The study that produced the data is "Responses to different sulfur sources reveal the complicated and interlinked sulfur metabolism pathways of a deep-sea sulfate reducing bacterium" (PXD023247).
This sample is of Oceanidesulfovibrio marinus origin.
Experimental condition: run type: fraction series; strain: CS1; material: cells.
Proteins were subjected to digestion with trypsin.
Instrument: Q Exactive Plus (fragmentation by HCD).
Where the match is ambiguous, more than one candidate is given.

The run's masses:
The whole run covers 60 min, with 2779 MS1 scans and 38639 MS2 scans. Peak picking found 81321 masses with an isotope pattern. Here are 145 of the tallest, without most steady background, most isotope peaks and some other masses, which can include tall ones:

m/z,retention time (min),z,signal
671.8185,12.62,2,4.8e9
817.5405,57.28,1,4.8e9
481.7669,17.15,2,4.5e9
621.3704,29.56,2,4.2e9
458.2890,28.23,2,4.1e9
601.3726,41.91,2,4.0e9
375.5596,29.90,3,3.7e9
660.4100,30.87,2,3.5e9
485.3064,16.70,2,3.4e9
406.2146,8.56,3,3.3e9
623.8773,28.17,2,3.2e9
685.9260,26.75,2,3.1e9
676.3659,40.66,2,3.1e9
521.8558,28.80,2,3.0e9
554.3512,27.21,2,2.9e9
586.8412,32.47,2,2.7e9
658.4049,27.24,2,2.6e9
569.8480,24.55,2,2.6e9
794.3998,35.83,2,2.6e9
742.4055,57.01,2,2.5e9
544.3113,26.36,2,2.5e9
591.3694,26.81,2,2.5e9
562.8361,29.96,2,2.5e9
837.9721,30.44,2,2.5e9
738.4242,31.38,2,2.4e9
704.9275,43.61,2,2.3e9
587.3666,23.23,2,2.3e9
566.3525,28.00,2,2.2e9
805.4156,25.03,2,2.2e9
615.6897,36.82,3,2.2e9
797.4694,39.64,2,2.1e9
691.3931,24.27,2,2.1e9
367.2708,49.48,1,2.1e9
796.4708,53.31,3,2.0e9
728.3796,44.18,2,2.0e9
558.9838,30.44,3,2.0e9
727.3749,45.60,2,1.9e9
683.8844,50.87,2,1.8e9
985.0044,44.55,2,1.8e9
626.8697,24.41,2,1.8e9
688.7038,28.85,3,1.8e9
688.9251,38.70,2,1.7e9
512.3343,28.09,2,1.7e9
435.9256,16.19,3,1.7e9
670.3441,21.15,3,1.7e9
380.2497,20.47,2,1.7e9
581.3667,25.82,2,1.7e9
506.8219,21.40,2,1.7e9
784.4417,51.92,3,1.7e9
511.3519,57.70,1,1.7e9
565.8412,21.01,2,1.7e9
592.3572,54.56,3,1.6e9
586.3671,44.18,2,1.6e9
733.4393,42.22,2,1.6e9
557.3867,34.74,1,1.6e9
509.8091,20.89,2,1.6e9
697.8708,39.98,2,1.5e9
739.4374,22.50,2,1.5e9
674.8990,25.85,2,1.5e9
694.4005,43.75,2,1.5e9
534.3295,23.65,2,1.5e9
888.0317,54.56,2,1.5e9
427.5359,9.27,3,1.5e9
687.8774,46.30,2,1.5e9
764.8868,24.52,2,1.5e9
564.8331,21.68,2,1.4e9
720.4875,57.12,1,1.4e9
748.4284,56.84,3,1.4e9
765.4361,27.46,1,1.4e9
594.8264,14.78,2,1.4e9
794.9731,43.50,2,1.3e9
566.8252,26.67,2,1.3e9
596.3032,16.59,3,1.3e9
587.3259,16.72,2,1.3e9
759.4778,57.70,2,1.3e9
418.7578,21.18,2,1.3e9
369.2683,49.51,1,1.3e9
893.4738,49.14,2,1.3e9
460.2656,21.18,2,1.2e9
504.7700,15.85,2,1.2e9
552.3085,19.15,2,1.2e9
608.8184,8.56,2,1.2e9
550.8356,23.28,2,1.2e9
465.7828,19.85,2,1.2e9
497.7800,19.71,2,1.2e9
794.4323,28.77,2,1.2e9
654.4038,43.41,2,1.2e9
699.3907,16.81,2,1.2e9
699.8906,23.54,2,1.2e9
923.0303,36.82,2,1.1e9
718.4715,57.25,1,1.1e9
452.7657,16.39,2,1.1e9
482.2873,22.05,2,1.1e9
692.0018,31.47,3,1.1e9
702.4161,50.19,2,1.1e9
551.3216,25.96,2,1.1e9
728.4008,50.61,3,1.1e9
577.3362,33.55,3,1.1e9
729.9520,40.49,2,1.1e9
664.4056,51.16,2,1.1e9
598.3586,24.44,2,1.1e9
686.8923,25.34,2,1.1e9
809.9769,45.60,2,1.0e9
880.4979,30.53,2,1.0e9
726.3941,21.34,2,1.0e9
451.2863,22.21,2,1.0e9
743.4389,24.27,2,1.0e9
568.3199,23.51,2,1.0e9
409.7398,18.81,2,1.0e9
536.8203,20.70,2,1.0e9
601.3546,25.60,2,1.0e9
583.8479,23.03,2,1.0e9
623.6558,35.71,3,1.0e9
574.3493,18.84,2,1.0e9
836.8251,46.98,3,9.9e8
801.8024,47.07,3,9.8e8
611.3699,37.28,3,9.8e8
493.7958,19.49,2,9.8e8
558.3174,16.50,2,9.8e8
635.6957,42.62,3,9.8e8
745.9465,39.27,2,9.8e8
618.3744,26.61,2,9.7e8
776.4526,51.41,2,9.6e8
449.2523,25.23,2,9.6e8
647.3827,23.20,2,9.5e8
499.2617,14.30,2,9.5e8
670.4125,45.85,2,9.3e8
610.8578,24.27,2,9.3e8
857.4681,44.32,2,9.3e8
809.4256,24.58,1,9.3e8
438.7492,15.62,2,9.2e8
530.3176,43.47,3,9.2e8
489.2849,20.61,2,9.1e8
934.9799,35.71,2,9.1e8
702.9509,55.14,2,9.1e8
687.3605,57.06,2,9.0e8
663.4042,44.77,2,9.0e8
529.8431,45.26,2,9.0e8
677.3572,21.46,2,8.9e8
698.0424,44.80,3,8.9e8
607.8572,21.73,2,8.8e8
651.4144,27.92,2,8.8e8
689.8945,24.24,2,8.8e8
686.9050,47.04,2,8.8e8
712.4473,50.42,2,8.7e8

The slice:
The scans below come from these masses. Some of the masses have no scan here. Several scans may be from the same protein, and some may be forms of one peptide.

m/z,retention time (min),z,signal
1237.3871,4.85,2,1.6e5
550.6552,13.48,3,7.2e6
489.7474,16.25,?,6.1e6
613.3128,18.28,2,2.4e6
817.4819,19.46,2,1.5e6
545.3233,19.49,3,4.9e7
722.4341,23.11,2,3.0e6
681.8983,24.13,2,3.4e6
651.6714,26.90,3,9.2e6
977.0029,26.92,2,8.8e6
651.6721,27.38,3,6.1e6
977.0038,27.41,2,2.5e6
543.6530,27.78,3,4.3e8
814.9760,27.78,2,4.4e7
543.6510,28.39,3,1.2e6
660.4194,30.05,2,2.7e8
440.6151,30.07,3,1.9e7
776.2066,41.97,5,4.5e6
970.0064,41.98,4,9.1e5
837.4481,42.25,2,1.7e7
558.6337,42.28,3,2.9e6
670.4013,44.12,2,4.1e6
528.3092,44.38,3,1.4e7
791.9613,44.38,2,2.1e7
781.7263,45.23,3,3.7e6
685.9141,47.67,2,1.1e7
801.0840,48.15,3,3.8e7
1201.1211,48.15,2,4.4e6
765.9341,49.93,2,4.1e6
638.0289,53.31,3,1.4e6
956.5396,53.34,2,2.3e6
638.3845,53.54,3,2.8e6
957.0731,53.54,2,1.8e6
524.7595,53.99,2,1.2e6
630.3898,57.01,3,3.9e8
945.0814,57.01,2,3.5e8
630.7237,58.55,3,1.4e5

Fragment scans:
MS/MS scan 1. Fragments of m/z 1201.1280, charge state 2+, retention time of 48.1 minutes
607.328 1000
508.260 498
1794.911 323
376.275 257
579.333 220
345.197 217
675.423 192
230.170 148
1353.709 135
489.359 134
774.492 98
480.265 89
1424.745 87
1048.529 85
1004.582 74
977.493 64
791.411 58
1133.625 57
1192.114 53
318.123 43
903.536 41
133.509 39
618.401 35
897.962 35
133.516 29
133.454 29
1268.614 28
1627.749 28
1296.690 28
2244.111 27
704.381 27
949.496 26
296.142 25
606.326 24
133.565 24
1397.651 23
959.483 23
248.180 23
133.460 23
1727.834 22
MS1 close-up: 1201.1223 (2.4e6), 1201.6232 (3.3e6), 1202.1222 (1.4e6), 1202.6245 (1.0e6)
Proposed sequence: (tmt)-DYVPSWAGYETEVGEIK(tmt) - 0.90
Source protein: Class II fructose-bisphosphate aldolase (E8L03_19360, A0ABX6NJV8)
Peak labels: 376.275 [y1]; 489.359 [y2]; 618.401 [y3]; 675.423 [y4]; 774.492 [y5]; 903.536 [y6]; 1004.582 [y7]; 1133.625 [y8]; 1296.690 [y9]; 1353.709 [y10]; 1424.745 [y11]; 1794.911 [y14]; 897.962 [y14(2+)]; 345.197 [b1]; 508.260 [b2]; 607.328 [b3]; 704.381 [b4]; 791.411 [b5]; 977.493 [b6]; 1048.529 [b7]; 1268.614 [b9]; 1397.651 [b10]; 1627.749 [b12]; 959.483 [b6-H2O]; 480.265 [a2]; 579.333 [a3]; 949.496 [a6]; 1192.114 [parent-H2O(2+)]; 230.170 [intact tag]

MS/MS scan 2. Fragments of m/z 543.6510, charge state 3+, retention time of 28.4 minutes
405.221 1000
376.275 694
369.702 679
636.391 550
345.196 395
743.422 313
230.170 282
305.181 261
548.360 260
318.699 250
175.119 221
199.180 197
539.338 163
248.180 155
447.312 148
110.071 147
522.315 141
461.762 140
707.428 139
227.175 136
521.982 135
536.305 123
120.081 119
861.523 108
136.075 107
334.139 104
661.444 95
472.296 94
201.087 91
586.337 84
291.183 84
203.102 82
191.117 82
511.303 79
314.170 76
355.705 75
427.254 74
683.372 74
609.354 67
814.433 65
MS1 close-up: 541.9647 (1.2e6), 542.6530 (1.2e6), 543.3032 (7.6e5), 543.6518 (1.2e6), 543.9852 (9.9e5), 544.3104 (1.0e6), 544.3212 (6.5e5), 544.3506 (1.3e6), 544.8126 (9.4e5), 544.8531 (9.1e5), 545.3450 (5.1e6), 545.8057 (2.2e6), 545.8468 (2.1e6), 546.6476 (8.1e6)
Proposed sequence: (tmt)-EIHEALAPYK(tmt) - 0.99
Source protein: Class II fructose-bisphosphate aldolase (E8L03_19360, A0ABX6NJV8)
Peak labels: 376.275 [y1]; 539.338 [y2]; 636.391 [y3]; 318.699 [y3(2+)]; 707.428 [y4]; 472.296 [b2]; 609.354 [b3]; 305.181 [b3(2+)]; 369.702 [b4(2+)]; 405.221 [b5(2+)]; 461.762 [b6(2+)]; 522.315 [y2-NH3]; 201.087 [int EA]; 314.170 [int EAL]; 110.071 [H immonium]; 136.075 [Y immonium]; 230.170 [intact tag]

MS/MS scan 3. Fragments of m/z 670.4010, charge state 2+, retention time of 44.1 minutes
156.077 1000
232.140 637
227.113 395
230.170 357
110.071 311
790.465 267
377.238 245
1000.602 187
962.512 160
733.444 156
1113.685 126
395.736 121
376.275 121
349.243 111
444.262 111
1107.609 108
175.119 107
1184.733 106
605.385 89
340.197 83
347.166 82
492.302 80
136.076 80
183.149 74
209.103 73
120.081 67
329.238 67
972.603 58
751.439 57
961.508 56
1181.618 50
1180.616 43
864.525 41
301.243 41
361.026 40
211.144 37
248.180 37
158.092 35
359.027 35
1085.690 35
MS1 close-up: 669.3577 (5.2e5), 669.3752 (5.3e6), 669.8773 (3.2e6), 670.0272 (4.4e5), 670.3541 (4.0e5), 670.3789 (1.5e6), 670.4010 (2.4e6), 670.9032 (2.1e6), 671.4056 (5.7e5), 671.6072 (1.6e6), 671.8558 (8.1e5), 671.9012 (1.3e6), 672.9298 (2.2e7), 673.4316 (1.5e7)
Proposed sequence: (tmt)-VYLQGPLLAH - 0.99
Source protein: Penicillin-binding protein 2 (mrdA, A0A6M4XAS8)
Peak labels: 156.077 [y1]; 227.113 [y2]; 340.197 [y3]; 329.238 [b1]; 492.302 [b2]; 605.385 [b3]; 733.444 [b4]; 790.465 [b5]; 1000.602 [b7]; 1113.685 [b8]; 1184.733 [b9]; 209.103 [y2-H2O]; 301.243 [a1]; 972.603 [a7]; 1085.690 [a8]; 183.149 [int PL-CO]; 211.144 [int PL]; 110.071 [H immonium]; 136.076 [Y immonium]; 230.170 [intact tag]

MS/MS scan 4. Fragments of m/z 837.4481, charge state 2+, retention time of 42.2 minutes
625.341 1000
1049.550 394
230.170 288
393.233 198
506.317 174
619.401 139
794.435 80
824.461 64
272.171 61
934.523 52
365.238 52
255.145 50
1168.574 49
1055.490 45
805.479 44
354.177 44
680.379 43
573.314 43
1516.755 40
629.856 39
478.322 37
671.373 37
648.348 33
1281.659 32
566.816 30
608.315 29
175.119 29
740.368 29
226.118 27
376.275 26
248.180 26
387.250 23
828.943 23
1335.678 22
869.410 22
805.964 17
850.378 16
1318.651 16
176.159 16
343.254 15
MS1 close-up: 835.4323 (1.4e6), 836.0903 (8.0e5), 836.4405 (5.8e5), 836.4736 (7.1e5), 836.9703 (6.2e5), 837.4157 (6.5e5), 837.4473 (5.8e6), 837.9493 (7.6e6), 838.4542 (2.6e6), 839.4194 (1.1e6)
Proposed sequence: (tmt)-YILWEDPQQPR - 0.99
Source protein: Ribosomal RNA small subunit methyltransferase E (E8L03_03935, A0ABX6NDI3)
Peak labels: 175.119 [y1]; 272.171 [y2]; 625.341 [y5]; 740.368 [y6]; 869.410 [y7]; 1055.490 [y8]; 1168.574 [y9]; 1281.659 [y10]; 393.233 [b1]; 506.317 [b2]; 619.401 [b3]; 805.479 [b4]; 934.523 [b5]; 1049.550 [b6]; 255.145 [y2-NH3]; 608.315 [y5-NH3]; 365.238 [a1]; 478.322 [a2]; 226.118 [int PQ]; 354.177 [int PQQ]; 230.170 [intact tag]

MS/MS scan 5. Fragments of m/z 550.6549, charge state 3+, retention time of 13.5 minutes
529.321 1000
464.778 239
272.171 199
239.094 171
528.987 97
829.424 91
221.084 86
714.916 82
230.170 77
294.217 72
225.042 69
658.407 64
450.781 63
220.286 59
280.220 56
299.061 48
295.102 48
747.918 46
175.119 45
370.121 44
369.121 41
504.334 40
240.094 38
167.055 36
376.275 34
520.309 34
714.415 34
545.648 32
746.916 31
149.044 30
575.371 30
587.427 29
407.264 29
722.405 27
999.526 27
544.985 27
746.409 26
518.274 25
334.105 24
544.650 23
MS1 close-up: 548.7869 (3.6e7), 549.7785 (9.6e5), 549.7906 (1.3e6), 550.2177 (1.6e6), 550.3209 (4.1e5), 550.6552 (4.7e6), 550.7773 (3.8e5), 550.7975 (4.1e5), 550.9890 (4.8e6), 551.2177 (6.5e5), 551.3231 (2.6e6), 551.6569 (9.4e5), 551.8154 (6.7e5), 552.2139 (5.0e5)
Proposed sequence: (tmt)-K(tmt)PEDM(ox)AGAK(tmt) - 0.99
Source protein: Class II fructose-bisphosphate aldolase (E8L03_19360, A0ABX6NJV8)
Peak labels: 376.275 [y1]; 504.334 [y3]; 575.371 [y4]; 722.405 [y5]; 587.427 [b1]; 294.217 [b1(2+)]; 407.264 [b3(2+)]; 464.778 [b4(2+)]; 658.407 [y5-CH4SO]; 999.526 [y8-CH4SO]; 529.321 [parent-CH4SO(3+)]; 544.650 [parent-H2O(3+)]; 230.170 [intact tag]; 544.985 [parent-H2O(3+)+i]

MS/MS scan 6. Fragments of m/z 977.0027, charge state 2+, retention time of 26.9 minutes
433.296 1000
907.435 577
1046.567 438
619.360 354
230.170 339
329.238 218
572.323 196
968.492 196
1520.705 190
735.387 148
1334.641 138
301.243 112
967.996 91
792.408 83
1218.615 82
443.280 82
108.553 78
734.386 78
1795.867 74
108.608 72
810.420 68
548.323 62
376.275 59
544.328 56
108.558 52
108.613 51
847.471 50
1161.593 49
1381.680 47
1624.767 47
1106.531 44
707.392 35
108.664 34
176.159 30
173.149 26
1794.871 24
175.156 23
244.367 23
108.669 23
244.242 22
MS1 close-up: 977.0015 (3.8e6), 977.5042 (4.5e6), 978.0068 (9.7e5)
Proposed sequence: (tmt)-VNEYGN(deam)AQLDADGK(tmt) - 0.99
Source protein: Class II fructose-bisphosphate aldolase (E8L03_19360, A0ABX6NJV8)
Peak labels: 376.275 [y1]; 433.296 [y2]; 548.323 [y3]; 619.360 [y4]; 734.386 [y5]; 847.471 [y6]; 1046.567 [y8]; 1161.593 [y9]; 1218.615 [y10]; 1381.680 [y11]; 1624.767 [y13]; 329.238 [b1]; 443.280 [b2]; 572.323 [b3]; 735.387 [b4]; 792.408 [b5]; 907.435 [b6]; 1106.531 [b8]; 1334.641 [b10]; 1520.705 [b12]; 301.243 [a1]; 544.328 [a3]; 707.392 [a4]; 967.996 [parent-H2O(2+)]; 968.492 [parent-NH3(2+)]; 230.170 [intact tag]

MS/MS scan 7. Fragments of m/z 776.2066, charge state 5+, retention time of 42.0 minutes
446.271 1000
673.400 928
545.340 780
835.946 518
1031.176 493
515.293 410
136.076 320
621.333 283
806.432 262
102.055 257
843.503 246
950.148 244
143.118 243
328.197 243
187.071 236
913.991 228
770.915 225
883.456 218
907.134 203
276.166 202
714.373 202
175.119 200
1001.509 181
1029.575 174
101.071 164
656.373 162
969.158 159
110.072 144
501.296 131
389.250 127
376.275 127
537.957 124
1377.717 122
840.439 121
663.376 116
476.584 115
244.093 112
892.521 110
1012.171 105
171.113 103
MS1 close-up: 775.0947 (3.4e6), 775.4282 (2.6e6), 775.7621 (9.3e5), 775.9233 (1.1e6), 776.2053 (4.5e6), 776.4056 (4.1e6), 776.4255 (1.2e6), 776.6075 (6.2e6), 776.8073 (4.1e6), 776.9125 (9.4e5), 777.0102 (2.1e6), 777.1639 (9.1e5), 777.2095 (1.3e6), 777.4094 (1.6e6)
Proposed sequence: (tmt)-GLNAHGIHPDWIALNNGTTHGLEAEGEGIQVGLTR - 0.99
Source protein: Class II fructose-bisphosphate aldolase (E8L03_19360, A0ABX6NJV8)
Peak labels: 175.119 [y1]; 276.166 [y2]; 389.250 [y3]; 446.271 [y4]; 545.340 [y5]; 673.400 [y6]; 843.503 [y8]; 892.521 [b7]; 1029.575 [b8]; 515.293 [b8(2+)]; 621.333 [b10(2+)]; 714.373 [b11(2+)]; 476.584 [b11(3+)]; 770.915 [b12(2+)]; 806.432 [b13(2+)]; 537.957 [b13(3+)]; 840.439 [b22(3+)]; 883.456 [b23(3+)]; 907.134 [b24(3+)]; 950.148 [b25(3+)]; 969.158 [b26(3+)]; 1012.171 [b27(3+)]; 1031.176 [b28(3+)]; 656.373 [y6-NH3]; 328.197 [y6-H2O(2+)]; 143.118 [int GI-CO]; 171.113 [int GI]; 187.071 [int EG]; 244.093 [int GEG]; 101.071 [Q immonium]; 102.055 [E immonium]; 110.072 [H immonium]

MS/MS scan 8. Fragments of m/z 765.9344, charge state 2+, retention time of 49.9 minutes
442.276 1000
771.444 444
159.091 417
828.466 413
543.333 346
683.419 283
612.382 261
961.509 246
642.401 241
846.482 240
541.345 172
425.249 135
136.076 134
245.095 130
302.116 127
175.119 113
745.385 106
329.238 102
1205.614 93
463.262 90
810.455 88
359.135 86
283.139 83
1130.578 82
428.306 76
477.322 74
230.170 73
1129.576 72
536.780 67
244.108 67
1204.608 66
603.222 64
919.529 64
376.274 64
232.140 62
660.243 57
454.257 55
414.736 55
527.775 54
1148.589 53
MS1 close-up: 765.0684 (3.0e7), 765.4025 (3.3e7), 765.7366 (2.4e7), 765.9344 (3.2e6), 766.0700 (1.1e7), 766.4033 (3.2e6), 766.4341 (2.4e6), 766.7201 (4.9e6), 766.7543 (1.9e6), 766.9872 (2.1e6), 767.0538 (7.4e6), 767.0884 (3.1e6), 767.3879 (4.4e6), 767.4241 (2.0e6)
Proposed sequence: not identified

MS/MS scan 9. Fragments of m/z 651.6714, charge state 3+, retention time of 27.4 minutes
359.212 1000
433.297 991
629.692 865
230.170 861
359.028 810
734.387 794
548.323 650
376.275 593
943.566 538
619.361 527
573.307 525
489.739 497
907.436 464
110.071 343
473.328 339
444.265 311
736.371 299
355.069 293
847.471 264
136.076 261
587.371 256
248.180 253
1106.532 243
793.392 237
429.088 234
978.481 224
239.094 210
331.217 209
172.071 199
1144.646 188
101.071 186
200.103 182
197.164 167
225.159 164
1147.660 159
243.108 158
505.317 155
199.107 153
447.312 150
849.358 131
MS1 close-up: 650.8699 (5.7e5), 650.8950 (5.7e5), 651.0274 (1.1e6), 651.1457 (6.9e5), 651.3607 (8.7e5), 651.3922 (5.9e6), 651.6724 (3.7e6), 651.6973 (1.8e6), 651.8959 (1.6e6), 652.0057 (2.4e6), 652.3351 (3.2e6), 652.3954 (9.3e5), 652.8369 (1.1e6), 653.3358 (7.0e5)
The same neutral mass as scan 6, in a different charge state. A modification may sit on another residue here, which would move the fragments between the two sites. The peaks in common include scan 6's b6, b8, y1, y2, y3, y4, y5 and y6.
Proposed sequence: (tmt)-VN(deam)EYGNAQLDADGK(tmt) - 0.98
Source protein: Class II fructose-bisphosphate aldolase (E8L03_19360, A0ABX6NJV8)
Peak labels: 376.275 [y1]; 433.297 [y2]; 548.323 [y3]; 619.361 [y4]; 734.387 [y5]; 847.471 [y6]; 444.265 [b2]; 573.307 [b3]; 736.371 [b4]; 793.392 [b5]; 907.436 [b6]; 978.481 [b7]; 1106.532 [b8]; 172.071 [int GN]; 200.103 [int AQ]; 243.108 [int GNA]; 101.071 [Q immonium]; 136.076 [Y immonium]; 230.170 [intact tag]

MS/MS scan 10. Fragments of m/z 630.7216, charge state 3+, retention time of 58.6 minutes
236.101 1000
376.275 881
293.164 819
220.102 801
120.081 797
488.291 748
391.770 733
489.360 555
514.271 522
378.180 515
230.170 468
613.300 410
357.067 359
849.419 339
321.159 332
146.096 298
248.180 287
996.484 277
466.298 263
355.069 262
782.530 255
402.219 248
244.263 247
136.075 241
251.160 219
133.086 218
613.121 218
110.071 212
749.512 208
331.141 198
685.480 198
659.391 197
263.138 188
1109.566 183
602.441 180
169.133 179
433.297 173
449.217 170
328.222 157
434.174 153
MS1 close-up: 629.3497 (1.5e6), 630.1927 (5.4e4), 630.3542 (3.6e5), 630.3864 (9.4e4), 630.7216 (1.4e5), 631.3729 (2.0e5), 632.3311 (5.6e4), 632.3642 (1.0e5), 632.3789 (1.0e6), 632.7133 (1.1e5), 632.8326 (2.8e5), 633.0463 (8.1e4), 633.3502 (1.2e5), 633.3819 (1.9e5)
Proposed sequence: (tmt)-AGLSTPAEALFLIK(tmt) at M+1 - 0.70
Source protein: Class II fructose-bisphosphate aldolase (E8L03_19360, A0ABX6NJV8), if the peptide is right
Peak labels: 376.275 [y1]; 489.360 [y2]; 602.441 [y3]; 749.512 [y4]; 659.391 [b5]; 120.081 [F immonium]; 230.170 [intact tag]

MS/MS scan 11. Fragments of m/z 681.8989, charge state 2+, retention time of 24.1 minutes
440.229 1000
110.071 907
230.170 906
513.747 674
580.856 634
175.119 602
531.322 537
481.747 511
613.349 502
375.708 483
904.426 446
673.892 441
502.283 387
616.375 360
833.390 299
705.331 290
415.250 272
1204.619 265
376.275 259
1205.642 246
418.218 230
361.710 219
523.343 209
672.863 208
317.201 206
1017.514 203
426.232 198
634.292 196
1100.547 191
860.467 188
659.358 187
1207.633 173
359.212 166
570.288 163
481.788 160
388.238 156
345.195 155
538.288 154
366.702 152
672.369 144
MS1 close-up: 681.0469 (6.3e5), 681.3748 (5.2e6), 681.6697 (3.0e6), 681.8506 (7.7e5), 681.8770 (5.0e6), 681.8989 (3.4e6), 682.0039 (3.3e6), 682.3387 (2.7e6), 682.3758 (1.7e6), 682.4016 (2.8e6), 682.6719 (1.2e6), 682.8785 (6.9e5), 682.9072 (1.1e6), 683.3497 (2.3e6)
Proposed sequence: no confident match

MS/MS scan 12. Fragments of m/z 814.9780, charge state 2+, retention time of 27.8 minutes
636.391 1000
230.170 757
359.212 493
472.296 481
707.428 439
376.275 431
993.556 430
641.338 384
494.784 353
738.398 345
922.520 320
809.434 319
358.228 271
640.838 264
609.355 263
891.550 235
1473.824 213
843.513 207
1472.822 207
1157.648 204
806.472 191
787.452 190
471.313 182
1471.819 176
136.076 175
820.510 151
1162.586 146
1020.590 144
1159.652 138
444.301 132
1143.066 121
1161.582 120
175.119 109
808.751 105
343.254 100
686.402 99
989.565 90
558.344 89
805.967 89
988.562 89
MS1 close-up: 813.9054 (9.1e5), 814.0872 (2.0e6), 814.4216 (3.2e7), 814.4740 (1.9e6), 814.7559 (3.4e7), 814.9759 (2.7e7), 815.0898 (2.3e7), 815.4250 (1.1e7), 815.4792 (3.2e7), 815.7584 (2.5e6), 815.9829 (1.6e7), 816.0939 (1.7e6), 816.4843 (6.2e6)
Same neutral mass as scan 2, in a different charge state. Shared peaks include scan 2's b2, b3, y1, y3 and y4.
Proposed sequence: (tmt)-EIHEALAPYK(tmt) - 0.99
Source protein: Class II fructose-bisphosphate aldolase (E8L03_19360, A0ABX6NJV8)
Peak labels: 376.275 [y1]; 636.391 [y3]; 707.428 [y4]; 820.510 [y5]; 891.550 [y6]; 1020.590 [y7]; 1157.648 [y8]; 359.212 [b1]; 472.296 [b2]; 609.355 [b3]; 738.398 [b4]; 809.434 [b5]; 922.520 [b6]; 993.556 [b7]; 444.301 [a2]; 805.967 [parent-H2O(2+)]; 136.076 [Y immonium]; 230.170 [intact tag]

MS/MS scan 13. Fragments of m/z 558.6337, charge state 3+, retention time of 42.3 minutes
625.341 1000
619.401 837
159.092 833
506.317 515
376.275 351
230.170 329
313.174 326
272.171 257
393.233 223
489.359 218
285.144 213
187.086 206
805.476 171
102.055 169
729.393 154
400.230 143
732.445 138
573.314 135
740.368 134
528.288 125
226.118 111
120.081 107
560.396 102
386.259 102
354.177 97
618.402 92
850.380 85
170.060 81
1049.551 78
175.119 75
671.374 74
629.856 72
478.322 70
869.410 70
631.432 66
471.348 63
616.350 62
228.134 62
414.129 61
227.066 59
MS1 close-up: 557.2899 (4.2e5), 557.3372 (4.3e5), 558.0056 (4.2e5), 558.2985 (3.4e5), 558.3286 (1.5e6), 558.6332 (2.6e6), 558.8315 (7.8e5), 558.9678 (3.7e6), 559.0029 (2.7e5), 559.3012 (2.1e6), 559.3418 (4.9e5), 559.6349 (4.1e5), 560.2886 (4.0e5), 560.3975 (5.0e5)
The same neutral mass as scan 4, in a different charge state and at about the same time. Recurring here: scan 4's b3, b4, b6, y1, y2, y5, y6 and y7.
Proposed sequence: (tmt)-YILWEDPQQPR - 0.99
Source protein: Ribosomal RNA small subunit methyltransferase E (E8L03_03935, A0ABX6NDI3)
Peak labels: 175.119 [y1]; 272.171 [y2]; 400.230 [y3]; 528.288 [y4]; 625.341 [y5]; 313.174 [y5(2+)]; 740.368 [y6]; 869.410 [y7]; 393.233 [b1]; 506.317 [b2]; 619.401 [b3]; 805.476 [b4]; 1049.551 [b6]; 478.322 [a2]; 226.118 [int PQ]; 354.177 [int PQQ]; 102.055 [E immonium]; 159.092 [W immonium]; 230.170 [intact tag]

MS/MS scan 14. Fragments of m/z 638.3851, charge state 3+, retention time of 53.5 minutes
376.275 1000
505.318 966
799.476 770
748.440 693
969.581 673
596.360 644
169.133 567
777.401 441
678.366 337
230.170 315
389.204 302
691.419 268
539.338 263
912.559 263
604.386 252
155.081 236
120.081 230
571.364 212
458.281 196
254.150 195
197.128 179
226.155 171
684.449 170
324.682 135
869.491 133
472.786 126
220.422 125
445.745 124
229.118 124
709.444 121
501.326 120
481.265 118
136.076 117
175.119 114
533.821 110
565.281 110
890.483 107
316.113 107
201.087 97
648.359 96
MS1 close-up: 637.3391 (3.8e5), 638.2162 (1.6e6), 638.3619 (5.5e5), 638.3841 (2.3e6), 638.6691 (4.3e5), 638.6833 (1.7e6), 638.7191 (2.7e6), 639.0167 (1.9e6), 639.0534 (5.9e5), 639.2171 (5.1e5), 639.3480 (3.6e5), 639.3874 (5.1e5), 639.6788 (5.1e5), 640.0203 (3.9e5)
Proposed sequence: (tmt)-IDIIDIGPVGSVEK(tmt) - 0.99
Source protein: Tetratricopeptide repeat-containing protein (E8L03_10695, A0ABX6NFJ6)
Peak labels: 376.275 [y1]; 505.318 [y2]; 604.386 [y3]; 691.419 [y4]; 748.440 [y5]; 472.786 [y7(2+)]; 458.281 [b2]; 571.364 [b3]; 684.449 [b4]; 799.476 [b5]; 912.559 [b6]; 969.581 [b7]; 155.081 [int GP]; 169.133 [int PV-CO]; 197.128 [int PV]; 229.118 [int DI]; 254.150 [int GPV]; 230.170 [intact tag]
Probably co-isolated: (tmt)-ASLM(ox)ELAEDLGYK(tmt), 3+, precursor 638.68. Ions: 501.326 [b3]; 539.338 [y2]; 596.360 [y3]; 648.359 [b4]; 709.444 [y4]; 777.401 [b5]; 890.483 [b6]

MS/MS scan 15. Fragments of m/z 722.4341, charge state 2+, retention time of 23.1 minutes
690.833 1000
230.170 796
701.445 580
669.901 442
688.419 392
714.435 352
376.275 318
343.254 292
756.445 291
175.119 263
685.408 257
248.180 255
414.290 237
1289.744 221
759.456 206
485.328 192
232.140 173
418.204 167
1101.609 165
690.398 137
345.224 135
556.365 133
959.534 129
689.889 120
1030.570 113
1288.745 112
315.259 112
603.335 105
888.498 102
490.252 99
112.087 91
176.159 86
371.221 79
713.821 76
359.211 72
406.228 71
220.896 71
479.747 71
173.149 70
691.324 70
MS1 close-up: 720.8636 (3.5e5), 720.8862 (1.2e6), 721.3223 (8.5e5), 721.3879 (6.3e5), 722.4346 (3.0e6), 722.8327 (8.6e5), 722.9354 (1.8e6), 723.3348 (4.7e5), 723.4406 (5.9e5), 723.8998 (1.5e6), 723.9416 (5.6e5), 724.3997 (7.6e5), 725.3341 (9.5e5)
Proposed sequence: (tmt)-LAAAEAPSQK(tmt) - 0.99
Source protein: Tetratricopeptide repeat-containing protein (E8L03_10695, A0ABX6NFJ6)
Peak labels: 376.275 [y1]; 688.419 [y4]; 759.456 [y5]; 888.498 [y6]; 959.534 [y7]; 1030.570 [y8]; 1101.609 [y9]; 343.254 [b1]; 414.290 [b2]; 485.328 [b3]; 556.365 [b4]; 685.408 [b5]; 756.445 [b6]; 315.259 [a1]; 230.170 [intact tag]

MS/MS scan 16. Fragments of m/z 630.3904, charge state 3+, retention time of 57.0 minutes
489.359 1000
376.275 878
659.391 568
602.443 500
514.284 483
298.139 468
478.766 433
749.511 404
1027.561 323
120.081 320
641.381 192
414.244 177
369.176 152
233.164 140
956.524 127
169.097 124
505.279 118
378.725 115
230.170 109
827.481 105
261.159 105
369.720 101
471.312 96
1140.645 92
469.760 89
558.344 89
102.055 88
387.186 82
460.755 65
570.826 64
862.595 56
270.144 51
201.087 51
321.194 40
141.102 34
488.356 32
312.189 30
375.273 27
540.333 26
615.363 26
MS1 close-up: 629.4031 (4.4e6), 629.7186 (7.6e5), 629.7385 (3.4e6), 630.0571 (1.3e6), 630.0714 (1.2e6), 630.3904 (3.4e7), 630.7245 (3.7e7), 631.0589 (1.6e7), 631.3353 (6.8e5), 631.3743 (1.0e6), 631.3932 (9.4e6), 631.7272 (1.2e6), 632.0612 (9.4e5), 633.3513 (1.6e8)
Proposed sequence: (tmt)-AGLSTPAEALFLIK(tmt) - 0.99
Source protein: Class II fructose-bisphosphate aldolase (E8L03_19360, A0ABX6NJV8)
Peak labels: 376.275 [y1]; 489.359 [y2]; 602.443 [y3]; 749.511 [y4]; 862.595 [y5]; 471.312 [b3]; 558.344 [b4]; 659.391 [b5]; 827.481 [b7]; 956.524 [b8]; 1027.561 [b9]; 1140.645 [b10]; 540.333 [b4-H2O]; 641.381 [b5-H2O]; 141.102 [int PA-CO]; 169.097 [int PA]; 201.087 [int AE]; 233.164 [int LF-CO]; 261.159 [int LF]; 270.144 [int TPA]; 298.139 [int PAE]; 369.176 [int PAEA]; 102.055 [E immonium]; 120.081 [F immonium]; 230.170 [intact tag]

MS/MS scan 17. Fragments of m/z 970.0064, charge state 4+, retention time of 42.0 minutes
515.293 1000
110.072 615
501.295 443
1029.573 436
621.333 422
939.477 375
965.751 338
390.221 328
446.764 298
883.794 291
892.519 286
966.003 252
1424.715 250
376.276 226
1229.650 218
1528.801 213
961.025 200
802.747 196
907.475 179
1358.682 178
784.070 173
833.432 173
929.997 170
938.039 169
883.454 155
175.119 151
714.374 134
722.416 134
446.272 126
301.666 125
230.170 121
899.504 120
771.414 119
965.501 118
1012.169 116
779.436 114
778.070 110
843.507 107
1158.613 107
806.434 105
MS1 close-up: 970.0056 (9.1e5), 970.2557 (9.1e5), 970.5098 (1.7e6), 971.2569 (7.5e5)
Same neutral mass as scan 7, at another charge and at about the same time. Recurring here: that scan's b10(2+), b11(2+), b13(2+), b23(3+), b27(3+), y1, y4 and y8.
Proposed sequence: (tmt)-GLNAHGIHPDWIALNNGTTHGLEAEGEGIQVGLTR - 0.99
Source protein: Class II fructose-bisphosphate aldolase (E8L03_19360, A0ABX6NJV8)
Peak labels: 175.119 [y1]; 446.272 [y4]; 843.507 [y8]; 1158.613 [y11]; 1229.650 [y12]; 1358.682 [y13]; 1528.801 [y15]; 833.432 [y16(2+)]; 722.416 [b5]; 779.436 [b6]; 390.221 [b6(2+)]; 892.519 [b7]; 446.764 [b7(2+)]; 1029.573 [b8]; 515.293 [b8(2+)]; 621.333 [b10(2+)]; 714.374 [b11(2+)]; 806.434 [b13(2+)]; 802.747 [b21(3+)]; 883.454 [b23(3+)]; 1424.715 [b25(2+)]; 1012.169 [b27(3+)]; 965.501 [parent-H2O(4+)]; 965.751 [parent-NH3(4+)]; 110.072 [H immonium]; 230.170 [intact tag]; 883.794 [b23(3+)+i]; 966.003 [parent-NH3(4+)+i]

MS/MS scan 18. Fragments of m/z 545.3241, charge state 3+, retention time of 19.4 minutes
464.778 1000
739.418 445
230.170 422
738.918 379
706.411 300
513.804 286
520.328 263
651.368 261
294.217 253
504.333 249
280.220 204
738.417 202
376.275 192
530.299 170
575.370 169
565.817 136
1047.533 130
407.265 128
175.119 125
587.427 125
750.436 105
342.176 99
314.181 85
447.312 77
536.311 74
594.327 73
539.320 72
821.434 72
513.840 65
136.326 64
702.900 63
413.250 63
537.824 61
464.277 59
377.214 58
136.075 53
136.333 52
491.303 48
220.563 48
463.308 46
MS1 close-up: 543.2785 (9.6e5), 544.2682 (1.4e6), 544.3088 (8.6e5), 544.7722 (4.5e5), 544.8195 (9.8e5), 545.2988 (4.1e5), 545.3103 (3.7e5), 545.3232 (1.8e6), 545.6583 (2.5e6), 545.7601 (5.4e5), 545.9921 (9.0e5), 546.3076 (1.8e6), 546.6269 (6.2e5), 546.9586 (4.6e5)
Against scan 5, the neutral mass is about 15.99 Da lighter. Shared peaks include scan 5's b1, b1(2+), b3(2+), b4(2+), y1, y3 and y4. Moved by the same mass: that scan's y5 to 706.411.
Proposed sequence: (tmt)-K(tmt)PEDMAGAK(tmt) - 0.99
Source protein: Class II fructose-bisphosphate aldolase (E8L03_19360, A0ABX6NJV8)
Peak labels: 376.275 [y1]; 447.312 [y2]; 504.333 [y3]; 575.370 [y4]; 706.411 [y5]; 821.434 [y6]; 1047.533 [y8]; 587.427 [b1]; 294.217 [b1(2+)]; 407.265 [b3(2+)]; 464.778 [b4(2+)]; 530.299 [b5(2+)]; 565.817 [b6(2+)]; 594.327 [b7(2+)]; 539.320 [parent-H2O(3+)]; 230.170 [intact tag]

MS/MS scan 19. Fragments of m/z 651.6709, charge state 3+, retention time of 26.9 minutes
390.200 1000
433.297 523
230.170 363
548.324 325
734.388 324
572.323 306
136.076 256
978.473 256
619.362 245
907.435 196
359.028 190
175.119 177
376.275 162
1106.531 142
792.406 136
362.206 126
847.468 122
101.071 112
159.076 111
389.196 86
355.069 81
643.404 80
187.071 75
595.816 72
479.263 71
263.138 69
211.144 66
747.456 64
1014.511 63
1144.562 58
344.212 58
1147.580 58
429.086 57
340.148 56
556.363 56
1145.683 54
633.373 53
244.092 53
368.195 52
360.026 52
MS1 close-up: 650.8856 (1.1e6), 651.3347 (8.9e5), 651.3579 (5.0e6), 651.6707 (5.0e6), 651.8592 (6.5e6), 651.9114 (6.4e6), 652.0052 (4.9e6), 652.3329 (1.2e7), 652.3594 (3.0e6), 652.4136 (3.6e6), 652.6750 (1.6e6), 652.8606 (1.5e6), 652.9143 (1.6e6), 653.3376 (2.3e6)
The same neutral mass as scan 6, in a different charge state and at about the same time. Shared peaks include scan 6's b6, b8, y1, y2, y3, y4, y5 and y6.
Proposed sequence: (tmt)-VNEYGN(deam)AQLDADGK(tmt) - 0.99
Source protein: Class II fructose-bisphosphate aldolase (E8L03_19360, A0ABX6NJV8)
Peak labels: 376.275 [y1]; 433.297 [y2]; 548.324 [y3]; 619.362 [y4]; 734.388 [y5]; 847.468 [y6]; 572.323 [b3]; 792.406 [b5]; 907.435 [b6]; 978.473 [b7]; 1106.531 [b8]; 479.263 [y7-H2O(2+)]; 1144.562 [y9-NH3]; 159.076 [int N(deam)A-CO]; 187.071 [int N(deam)A]; 244.092 [int NE]; 101.071 [Q immonium]; 136.076 [Y immonium]; 230.170 [intact tag]

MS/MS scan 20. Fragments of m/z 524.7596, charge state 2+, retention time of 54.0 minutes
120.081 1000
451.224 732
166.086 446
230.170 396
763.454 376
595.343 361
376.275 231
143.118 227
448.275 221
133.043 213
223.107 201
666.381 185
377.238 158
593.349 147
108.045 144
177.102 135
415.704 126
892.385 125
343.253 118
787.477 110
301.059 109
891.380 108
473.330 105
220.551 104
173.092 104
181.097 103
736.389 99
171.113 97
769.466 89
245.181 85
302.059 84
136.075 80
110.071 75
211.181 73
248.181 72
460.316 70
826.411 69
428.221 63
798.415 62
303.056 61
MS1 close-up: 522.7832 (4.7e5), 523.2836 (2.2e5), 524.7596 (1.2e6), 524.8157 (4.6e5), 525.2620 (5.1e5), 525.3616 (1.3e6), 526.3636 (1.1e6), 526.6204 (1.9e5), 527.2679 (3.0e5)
Proposed sequence: (tmt)-FAFAC(cam)GF - 0.99
Source protein: Penicillin-binding protein 2 (mrdA, A0A6M4XAS8)
Peak labels: 166.086 [y1]; 223.107 [y2]; 377.238 [b1]; 448.275 [b2]; 595.343 [b3]; 666.381 [b4]; 826.411 [b5]; 798.415 [a5]; 120.081 [F immonium]; 133.043 [C(cam) immonium]; 230.170 [intact tag]

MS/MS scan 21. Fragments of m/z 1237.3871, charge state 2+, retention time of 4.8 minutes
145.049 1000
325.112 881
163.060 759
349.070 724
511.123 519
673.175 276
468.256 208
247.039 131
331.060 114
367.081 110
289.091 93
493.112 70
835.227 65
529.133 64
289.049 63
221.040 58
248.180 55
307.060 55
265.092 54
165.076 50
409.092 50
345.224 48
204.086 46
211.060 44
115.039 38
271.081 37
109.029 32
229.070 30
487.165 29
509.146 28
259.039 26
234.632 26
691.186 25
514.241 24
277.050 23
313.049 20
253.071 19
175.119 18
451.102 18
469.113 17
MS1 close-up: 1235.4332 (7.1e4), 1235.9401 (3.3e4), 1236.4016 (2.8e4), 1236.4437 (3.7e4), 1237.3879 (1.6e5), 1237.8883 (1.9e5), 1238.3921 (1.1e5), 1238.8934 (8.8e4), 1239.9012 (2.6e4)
Proposed sequence: not identified

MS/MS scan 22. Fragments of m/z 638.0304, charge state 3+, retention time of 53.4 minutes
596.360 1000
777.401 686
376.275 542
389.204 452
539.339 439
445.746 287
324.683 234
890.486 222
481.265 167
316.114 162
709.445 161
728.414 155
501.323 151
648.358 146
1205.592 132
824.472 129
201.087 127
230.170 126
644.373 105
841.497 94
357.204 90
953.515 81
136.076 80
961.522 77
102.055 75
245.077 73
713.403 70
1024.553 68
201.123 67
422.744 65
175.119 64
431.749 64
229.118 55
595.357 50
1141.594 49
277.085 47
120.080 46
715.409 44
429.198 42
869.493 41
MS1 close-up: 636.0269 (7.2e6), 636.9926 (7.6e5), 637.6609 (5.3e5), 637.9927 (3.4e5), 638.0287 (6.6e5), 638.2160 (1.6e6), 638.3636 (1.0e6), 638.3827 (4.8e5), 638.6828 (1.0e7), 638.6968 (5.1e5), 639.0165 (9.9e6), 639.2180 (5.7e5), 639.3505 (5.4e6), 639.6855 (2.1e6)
Proposed sequence: (tmt)-AQALDLLDQAGLIADR - 0.90
Source protein: Tetratricopeptide repeat-containing protein (E8L03_10695, A0ABX6NFJ6)
Peak labels: 175.119 [y1]; 644.373 [y6]; 715.409 [y7]; 728.414 [b5]; 841.497 [b6]; 596.360 [b4-NH3]; 824.472 [b6-NH3]; 230.170 [intact tag]
Probably co-isolated: (tmt)-ASLM(ox)ELAEDLGYK(tmt), 3+, precursor 638.68. Ions: 376.275 [y1]; 501.323 [b3]; 539.339 [y2]; 648.358 [b4]; 709.445 [y4]; 777.401 [b5]; 890.486 [b6]; 953.515 [y6]; 961.522 [b7]; 1024.553 [y7]; 1205.592 [b9]

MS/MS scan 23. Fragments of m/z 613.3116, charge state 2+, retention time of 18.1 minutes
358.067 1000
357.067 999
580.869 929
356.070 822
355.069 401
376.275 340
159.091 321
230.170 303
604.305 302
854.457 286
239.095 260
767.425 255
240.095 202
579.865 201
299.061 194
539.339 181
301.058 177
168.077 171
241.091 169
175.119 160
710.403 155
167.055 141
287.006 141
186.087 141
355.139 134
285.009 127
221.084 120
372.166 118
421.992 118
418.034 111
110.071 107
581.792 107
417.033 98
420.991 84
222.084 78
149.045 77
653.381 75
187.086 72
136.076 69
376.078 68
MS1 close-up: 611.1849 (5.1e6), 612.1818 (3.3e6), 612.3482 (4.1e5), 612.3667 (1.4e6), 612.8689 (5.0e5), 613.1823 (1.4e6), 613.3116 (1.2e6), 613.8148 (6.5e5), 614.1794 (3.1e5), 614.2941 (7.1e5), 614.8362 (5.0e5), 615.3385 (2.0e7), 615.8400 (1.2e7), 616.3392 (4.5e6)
Proposed sequence: QGWSGGNYK(tmt) - 0.99
Source protein: Class II fructose-bisphosphate aldolase (E8L03_19360, A0ABX6NJV8)
Peak labels: 376.275 [y1]; 539.339 [y2]; 653.381 [y3]; 710.403 [y4]; 767.425 [y5]; 854.457 [y6]; 186.087 [b2]; 372.166 [b3]; 168.077 [b2-H2O]; 355.139 [b3-NH3]; 604.305 [parent-H2O(2+)]; 136.076 [Y immonium]; 159.091 [W immonium]; 230.170 [intact tag]

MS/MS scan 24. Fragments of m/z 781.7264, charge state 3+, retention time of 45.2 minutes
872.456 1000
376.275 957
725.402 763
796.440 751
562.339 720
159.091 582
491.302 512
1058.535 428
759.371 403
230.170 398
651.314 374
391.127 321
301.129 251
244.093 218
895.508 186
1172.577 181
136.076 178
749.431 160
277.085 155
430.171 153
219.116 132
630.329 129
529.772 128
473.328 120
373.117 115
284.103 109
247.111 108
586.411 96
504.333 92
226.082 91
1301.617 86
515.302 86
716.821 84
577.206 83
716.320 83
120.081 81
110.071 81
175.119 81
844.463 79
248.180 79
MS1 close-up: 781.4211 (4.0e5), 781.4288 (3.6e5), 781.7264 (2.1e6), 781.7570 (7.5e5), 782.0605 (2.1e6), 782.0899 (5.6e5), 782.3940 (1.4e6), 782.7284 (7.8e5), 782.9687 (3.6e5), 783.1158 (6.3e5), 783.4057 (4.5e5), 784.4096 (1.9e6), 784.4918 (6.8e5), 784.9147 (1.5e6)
Proposed sequence: (tmt)-GLDDEIWNEM(ox)VAYADK(tmt) - 0.99
Source protein: Class II fructose-bisphosphate aldolase (E8L03_19360, A0ABX6NJV8)
Peak labels: 376.275 [y1]; 491.302 [y2]; 562.339 [y3]; 725.402 [y4]; 796.440 [y5]; 895.508 [y6]; 515.302 [b3]; 630.329 [b4]; 759.371 [b5]; 872.456 [b6]; 1058.535 [b7]; 1172.577 [b8]; 1301.617 [b9]; 844.463 [a6]; 219.116 [int M(ox)V-CO]; 226.082 [int NE-H2O]; 244.093 [int NE]; 247.111 [int M(ox)V]; 277.085 [int EM(ox)]; 301.129 [int WN]; 373.117 [int NEM(ox)-H2O]; 391.127 [int NEM(ox)]; 430.171 [int WNE]; 577.206 [int WNEM(ox)]; 136.076 [Y immonium]; 159.091 [W immonium]; 230.170 [intact tag]

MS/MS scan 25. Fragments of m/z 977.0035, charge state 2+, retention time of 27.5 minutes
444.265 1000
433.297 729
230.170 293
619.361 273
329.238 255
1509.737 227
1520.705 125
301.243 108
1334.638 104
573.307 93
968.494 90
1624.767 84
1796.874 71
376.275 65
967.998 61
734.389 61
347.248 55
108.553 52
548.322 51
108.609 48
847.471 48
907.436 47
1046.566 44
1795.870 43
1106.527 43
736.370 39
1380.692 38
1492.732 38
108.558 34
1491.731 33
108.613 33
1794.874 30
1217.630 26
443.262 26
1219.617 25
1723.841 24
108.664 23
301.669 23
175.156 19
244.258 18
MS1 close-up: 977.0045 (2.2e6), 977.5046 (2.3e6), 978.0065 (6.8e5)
The same neutral mass as scan 9, in a different charge state and at about the same time. Recurring here: scan 9's b6, b8, y1, y2, y3, y4, y5 and y6.
Proposed sequence: (tmt)-VN(deam)EYGNAQLDADGK(tmt) - 0.99
Source protein: Class II fructose-bisphosphate aldolase (E8L03_19360, A0ABX6NJV8)
Peak labels: 376.275 [y1]; 433.297 [y2]; 548.322 [y3]; 619.361 [y4]; 734.389 [y5]; 847.471 [y6]; 1046.566 [y8]; 1217.630 [y10]; 1380.692 [y11]; 1509.737 [y12]; 1624.767 [y13]; 329.238 [b1]; 444.265 [b2]; 573.307 [b3]; 736.370 [b4]; 907.436 [b6]; 1106.527 [b8]; 1219.617 [b9]; 1334.638 [b10]; 1520.705 [b12]; 1491.731 [y12-H2O]; 301.243 [a1]; 967.998 [parent-H2O(2+)]; 968.494 [parent-NH3(2+)]; 230.170 [intact tag]; 1492.732 [y12-H2O+i]

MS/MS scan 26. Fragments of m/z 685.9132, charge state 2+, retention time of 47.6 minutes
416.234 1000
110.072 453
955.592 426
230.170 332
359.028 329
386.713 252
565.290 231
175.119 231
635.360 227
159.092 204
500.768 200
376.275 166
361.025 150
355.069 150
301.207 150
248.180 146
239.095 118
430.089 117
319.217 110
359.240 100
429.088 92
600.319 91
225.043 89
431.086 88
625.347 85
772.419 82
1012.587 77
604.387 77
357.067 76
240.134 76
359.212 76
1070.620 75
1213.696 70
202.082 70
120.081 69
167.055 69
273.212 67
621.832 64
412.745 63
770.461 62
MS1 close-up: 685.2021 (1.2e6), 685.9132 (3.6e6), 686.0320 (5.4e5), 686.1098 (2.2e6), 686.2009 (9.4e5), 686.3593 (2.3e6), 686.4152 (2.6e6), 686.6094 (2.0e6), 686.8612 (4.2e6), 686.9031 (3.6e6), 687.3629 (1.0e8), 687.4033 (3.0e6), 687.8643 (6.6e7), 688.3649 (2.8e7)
Proposed sequence: (tmt)-AN(deam)AAIVLEIAR - 0.99
Source protein: Class II fructose-bisphosphate aldolase (E8L03_19360, A0ABX6NJV8)
Peak labels: 175.119 [y1]; 359.240 [y3]; 955.592 [y9]; 1070.620 [y10]; 301.207 [b1]; 416.234 [b2]; 770.461 [b6]; 1012.587 [b8]; 273.212 [a1]; 230.170 [intact tag]

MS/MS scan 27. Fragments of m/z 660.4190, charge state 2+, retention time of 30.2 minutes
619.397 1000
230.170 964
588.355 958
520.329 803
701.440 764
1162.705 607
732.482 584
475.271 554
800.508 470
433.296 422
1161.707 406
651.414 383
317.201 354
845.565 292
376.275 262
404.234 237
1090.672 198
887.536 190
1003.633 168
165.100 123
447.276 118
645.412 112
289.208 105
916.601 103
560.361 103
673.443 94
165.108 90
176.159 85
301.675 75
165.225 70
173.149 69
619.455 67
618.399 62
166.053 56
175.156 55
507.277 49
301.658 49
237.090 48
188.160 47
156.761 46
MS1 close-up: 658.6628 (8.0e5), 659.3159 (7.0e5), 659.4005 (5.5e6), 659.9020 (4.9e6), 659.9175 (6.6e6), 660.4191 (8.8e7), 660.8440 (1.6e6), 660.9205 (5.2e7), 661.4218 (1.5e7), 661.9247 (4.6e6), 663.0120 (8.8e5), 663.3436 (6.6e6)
Proposed sequence: (tmt)-SSALIVSGK(tmt) - 0.99
Source protein: Class II fructose-bisphosphate aldolase (E8L03_19360, A0ABX6NJV8)
Peak labels: 376.275 [y1]; 433.296 [y2]; 520.329 [y3]; 619.397 [y4]; 732.482 [y5]; 845.565 [y6]; 916.601 [y7]; 1003.633 [y8]; 317.201 [b1]; 404.234 [b2]; 475.271 [b3]; 588.355 [b4]; 701.440 [b5]; 800.508 [b6]; 887.536 [b7]; 289.208 [a1]; 447.276 [a3]; 560.361 [a4]; 673.443 [a5]; 651.414 [parent-H2O(2+)]; 230.170 [intact tag]

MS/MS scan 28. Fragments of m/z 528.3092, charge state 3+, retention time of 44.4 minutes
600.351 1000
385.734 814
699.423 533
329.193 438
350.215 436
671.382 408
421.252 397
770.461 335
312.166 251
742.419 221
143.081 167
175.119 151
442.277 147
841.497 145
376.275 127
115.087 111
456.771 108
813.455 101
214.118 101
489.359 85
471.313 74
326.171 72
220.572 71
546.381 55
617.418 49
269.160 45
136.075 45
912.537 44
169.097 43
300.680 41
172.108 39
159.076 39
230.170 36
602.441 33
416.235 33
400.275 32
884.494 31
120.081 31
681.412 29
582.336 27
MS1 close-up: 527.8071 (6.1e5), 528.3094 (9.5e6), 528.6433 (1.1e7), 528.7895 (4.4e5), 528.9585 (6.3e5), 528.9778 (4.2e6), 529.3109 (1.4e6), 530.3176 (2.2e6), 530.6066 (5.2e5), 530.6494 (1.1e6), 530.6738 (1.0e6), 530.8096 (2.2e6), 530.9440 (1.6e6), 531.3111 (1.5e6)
Proposed sequence: (tmt)-GLAEVAAAAASIPGR - 0.99
Source protein: Ribosomal RNA small subunit methyltransferase E (E8L03_03935, A0ABX6NDI3)
Peak labels: 175.119 [y1]; 329.193 [y3]; 442.277 [y4]; 300.680 [y6(2+)]; 671.382 [y7]; 742.419 [y8]; 813.455 [y9]; 884.494 [y10]; 400.275 [b2]; 471.313 [b3]; 600.351 [b4]; 699.423 [b5]; 770.461 [b6]; 841.497 [b7]; 912.537 [b8]; 312.166 [y3-NH3]; 681.412 [b5-H2O]; 115.087 [int AA-CO]; 143.081 [int AA]; 159.076 [int AS]; 214.118 [int AAA]; 230.170 [intact tag]

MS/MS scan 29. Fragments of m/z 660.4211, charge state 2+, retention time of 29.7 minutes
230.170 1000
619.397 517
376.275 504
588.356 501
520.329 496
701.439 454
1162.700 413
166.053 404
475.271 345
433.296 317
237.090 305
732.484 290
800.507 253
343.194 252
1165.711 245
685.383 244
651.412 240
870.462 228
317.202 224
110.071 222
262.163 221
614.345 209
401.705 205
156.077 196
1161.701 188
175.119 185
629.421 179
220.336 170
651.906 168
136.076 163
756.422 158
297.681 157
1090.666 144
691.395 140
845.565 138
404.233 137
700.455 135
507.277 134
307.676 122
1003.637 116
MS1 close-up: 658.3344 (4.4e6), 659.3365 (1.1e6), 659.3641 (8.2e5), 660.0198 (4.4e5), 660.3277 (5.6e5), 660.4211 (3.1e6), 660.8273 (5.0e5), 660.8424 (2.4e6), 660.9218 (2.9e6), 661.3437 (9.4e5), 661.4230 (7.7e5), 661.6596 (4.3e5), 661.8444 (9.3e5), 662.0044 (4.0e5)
Same precursor as scan 27. The peaks in common include that scan's b6, y1, y2, y3, y4, y5, y6 and y8.
Proposed sequence: (tmt)-SSALIVSGK(tmt) - 0.99
Source protein: Class II fructose-bisphosphate aldolase (E8L03_19360, A0ABX6NJV8)
Peak labels: 376.275 [y1]; 433.296 [y2]; 520.329 [y3]; 619.397 [y4]; 732.484 [y5]; 845.565 [y6]; 1003.637 [y8]; 317.202 [b1]; 404.233 [b2]; 475.271 [b3]; 588.356 [b4]; 701.439 [b5]; 800.507 [b6]; 651.412 [parent-H2O(2+)]; 651.906 [parent-NH3(2+)]; 230.170 [intact tag]

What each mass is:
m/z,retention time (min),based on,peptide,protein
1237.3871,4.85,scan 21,unknown,-
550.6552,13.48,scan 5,(tmt)-K(tmt)PEDM(ox)AGAK(tmt),Class II fructose-bisphosphate aldolase (A0ABX6NJV8)
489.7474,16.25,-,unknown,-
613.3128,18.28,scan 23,QGWSGGNYK(tmt),Class II fructose-bisphosphate aldolase (A0ABX6NJV8)
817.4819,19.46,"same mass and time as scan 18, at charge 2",(tmt)-K(tmt)PEDMAGAK(tmt),Class II fructose-bisphosphate aldolase (A0ABX6NJV8)
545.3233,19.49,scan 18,(tmt)-K(tmt)PEDMAGAK(tmt),Class II fructose-bisphosphate aldolase (A0ABX6NJV8)
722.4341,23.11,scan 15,(tmt)-LAAAEAPSQK(tmt),Tetratricopeptide repeat-containing protein (A0ABX6NFJ6)
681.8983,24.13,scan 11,unknown,-
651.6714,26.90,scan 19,(tmt)-VNEYGN(deam)AQLDADGK(tmt),Class II fructose-bisphosphate aldolase (A0ABX6NJV8)
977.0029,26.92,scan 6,(tmt)-VNEYGN(deam)AQLDADGK(tmt),Class II fructose-bisphosphate aldolase (A0ABX6NJV8)
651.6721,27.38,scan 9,(tmt)-VN(deam)EYGNAQLDADGK(tmt),Class II fructose-bisphosphate aldolase (A0ABX6NJV8)
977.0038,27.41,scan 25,(tmt)-VN(deam)EYGNAQLDADGK(tmt),Class II fructose-bisphosphate aldolase (A0ABX6NJV8)
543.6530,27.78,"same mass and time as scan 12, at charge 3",(tmt)-EIHEALAPYK(tmt),Class II fructose-bisphosphate aldolase (A0ABX6NJV8)
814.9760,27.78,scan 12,(tmt)-EIHEALAPYK(tmt),Class II fructose-bisphosphate aldolase (A0ABX6NJV8)
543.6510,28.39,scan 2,(tmt)-EIHEALAPYK(tmt),Class II fructose-bisphosphate aldolase (A0ABX6NJV8)
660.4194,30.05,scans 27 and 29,(tmt)-SSALIVSGK(tmt),Class II fructose-bisphosphate aldolase (A0ABX6NJV8)
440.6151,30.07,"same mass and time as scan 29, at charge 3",(tmt)-SSALIVSGK(tmt),Class II fructose-bisphosphate aldolase (A0ABX6NJV8)
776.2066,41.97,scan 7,(tmt)-GLNAHGIHPDWIALNNGTTHGLEAEGEGIQVGLTR,Class II fructose-bisphosphate aldolase (A0ABX6NJV8)
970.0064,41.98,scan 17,(tmt)-GLNAHGIHPDWIALNNGTTHGLEAEGEGIQVGLTR,Class II fructose-bisphosphate aldolase (A0ABX6NJV8)
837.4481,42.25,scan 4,(tmt)-YILWEDPQQPR,Ribosomal RNA small subunit methyltransferase E (A0ABX6NDI3)
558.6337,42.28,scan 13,(tmt)-YILWEDPQQPR,Ribosomal RNA small subunit methyltransferase E (A0ABX6NDI3)
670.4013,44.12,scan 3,(tmt)-VYLQGPLLAH,mrdA
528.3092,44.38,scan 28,(tmt)-GLAEVAAAAASIPGR,Ribosomal RNA small subunit methyltransferase E (A0ABX6NDI3)
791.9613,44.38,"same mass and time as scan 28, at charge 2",(tmt)-GLAEVAAAAASIPGR,Ribosomal RNA small subunit methyltransferase E (A0ABX6NDI3)
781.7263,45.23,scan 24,(tmt)-GLDDEIWNEM(ox)VAYADK(tmt),Class II fructose-bisphosphate aldolase (A0ABX6NJV8)
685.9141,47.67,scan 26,(tmt)-AN(deam)AAIVLEIAR,Class II fructose-bisphosphate aldolase (A0ABX6NJV8)
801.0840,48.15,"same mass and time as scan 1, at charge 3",(tmt)-DYVPSWAGYETEVGEIK(tmt),Class II fructose-bisphosphate aldolase (A0ABX6NJV8)
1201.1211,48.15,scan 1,(tmt)-DYVPSWAGYETEVGEIK(tmt),Class II fructose-bisphosphate aldolase (A0ABX6NJV8)
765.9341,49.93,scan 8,unknown,-
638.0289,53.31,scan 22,(tmt)-AQALDLLDQAGLIADR,Tetratricopeptide repeat-containing protein (A0ABX6NFJ6)
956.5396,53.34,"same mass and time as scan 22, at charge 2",(tmt)-AQALDLLDQAGLIADR,Tetratricopeptide repeat-containing protein (A0ABX6NFJ6)
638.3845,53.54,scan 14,(tmt)-IDIIDIGPVGSVEK(tmt),Tetratricopeptide repeat-containing protein (A0ABX6NFJ6)
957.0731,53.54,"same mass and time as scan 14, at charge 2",(tmt)-IDIIDIGPVGSVEK(tmt),Tetratricopeptide repeat-containing protein (A0ABX6NFJ6)
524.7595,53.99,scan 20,(tmt)-FAFAC(cam)GF,mrdA
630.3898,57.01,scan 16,(tmt)-AGLSTPAEALFLIK(tmt),Class II fructose-bisphosphate aldolase (A0ABX6NJV8)
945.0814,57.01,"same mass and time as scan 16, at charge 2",(tmt)-AGLSTPAEALFLIK(tmt),Class II fructose-bisphosphate aldolase (A0ABX6NJV8)
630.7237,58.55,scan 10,(tmt)-AGLSTPAEALFLIK(tmt) at M+1 (uncertain),"Class II fructose-bisphosphate aldolase (A0ABX6NJV8), if the peptide is right"

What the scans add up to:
- Scans 1, 2, 5, 6, 7, 9, 12, 16, 17, 18, 19, 23, 24, 25, 26, 27 and 29: 10 peptides of Class II fructose-bisphosphate aldolase (E8L03_19360, A0ABX6NJV8). These scans cover residues 31-39, 74-84, 128-136, 171-187, 190-248, 291-304 and 312-336 of its 431 residues. Scan 10 may belong here too.
- Scans 3 and 20: 2 peptides of Penicillin-binding protein 2 (mrdA, A0A6M4XAS8). These scans cover residues 163-172 and 397-403 of its 601 residues.
- Scans 4, 13 and 28: 2 peptides of Ribosomal RNA small subunit methyltransferase E (E8L03_03935, A0ABX6NDI3). These scans cover residues 152-177 of its 243 residues.
- Scans 14, 15 and 22: 3 peptides of Tetratricopeptide repeat-containing protein (E8L03_10695, A0ABX6NFJ6). These scans cover residues 113-128, 412-421 and 585-598 of its 712 residues.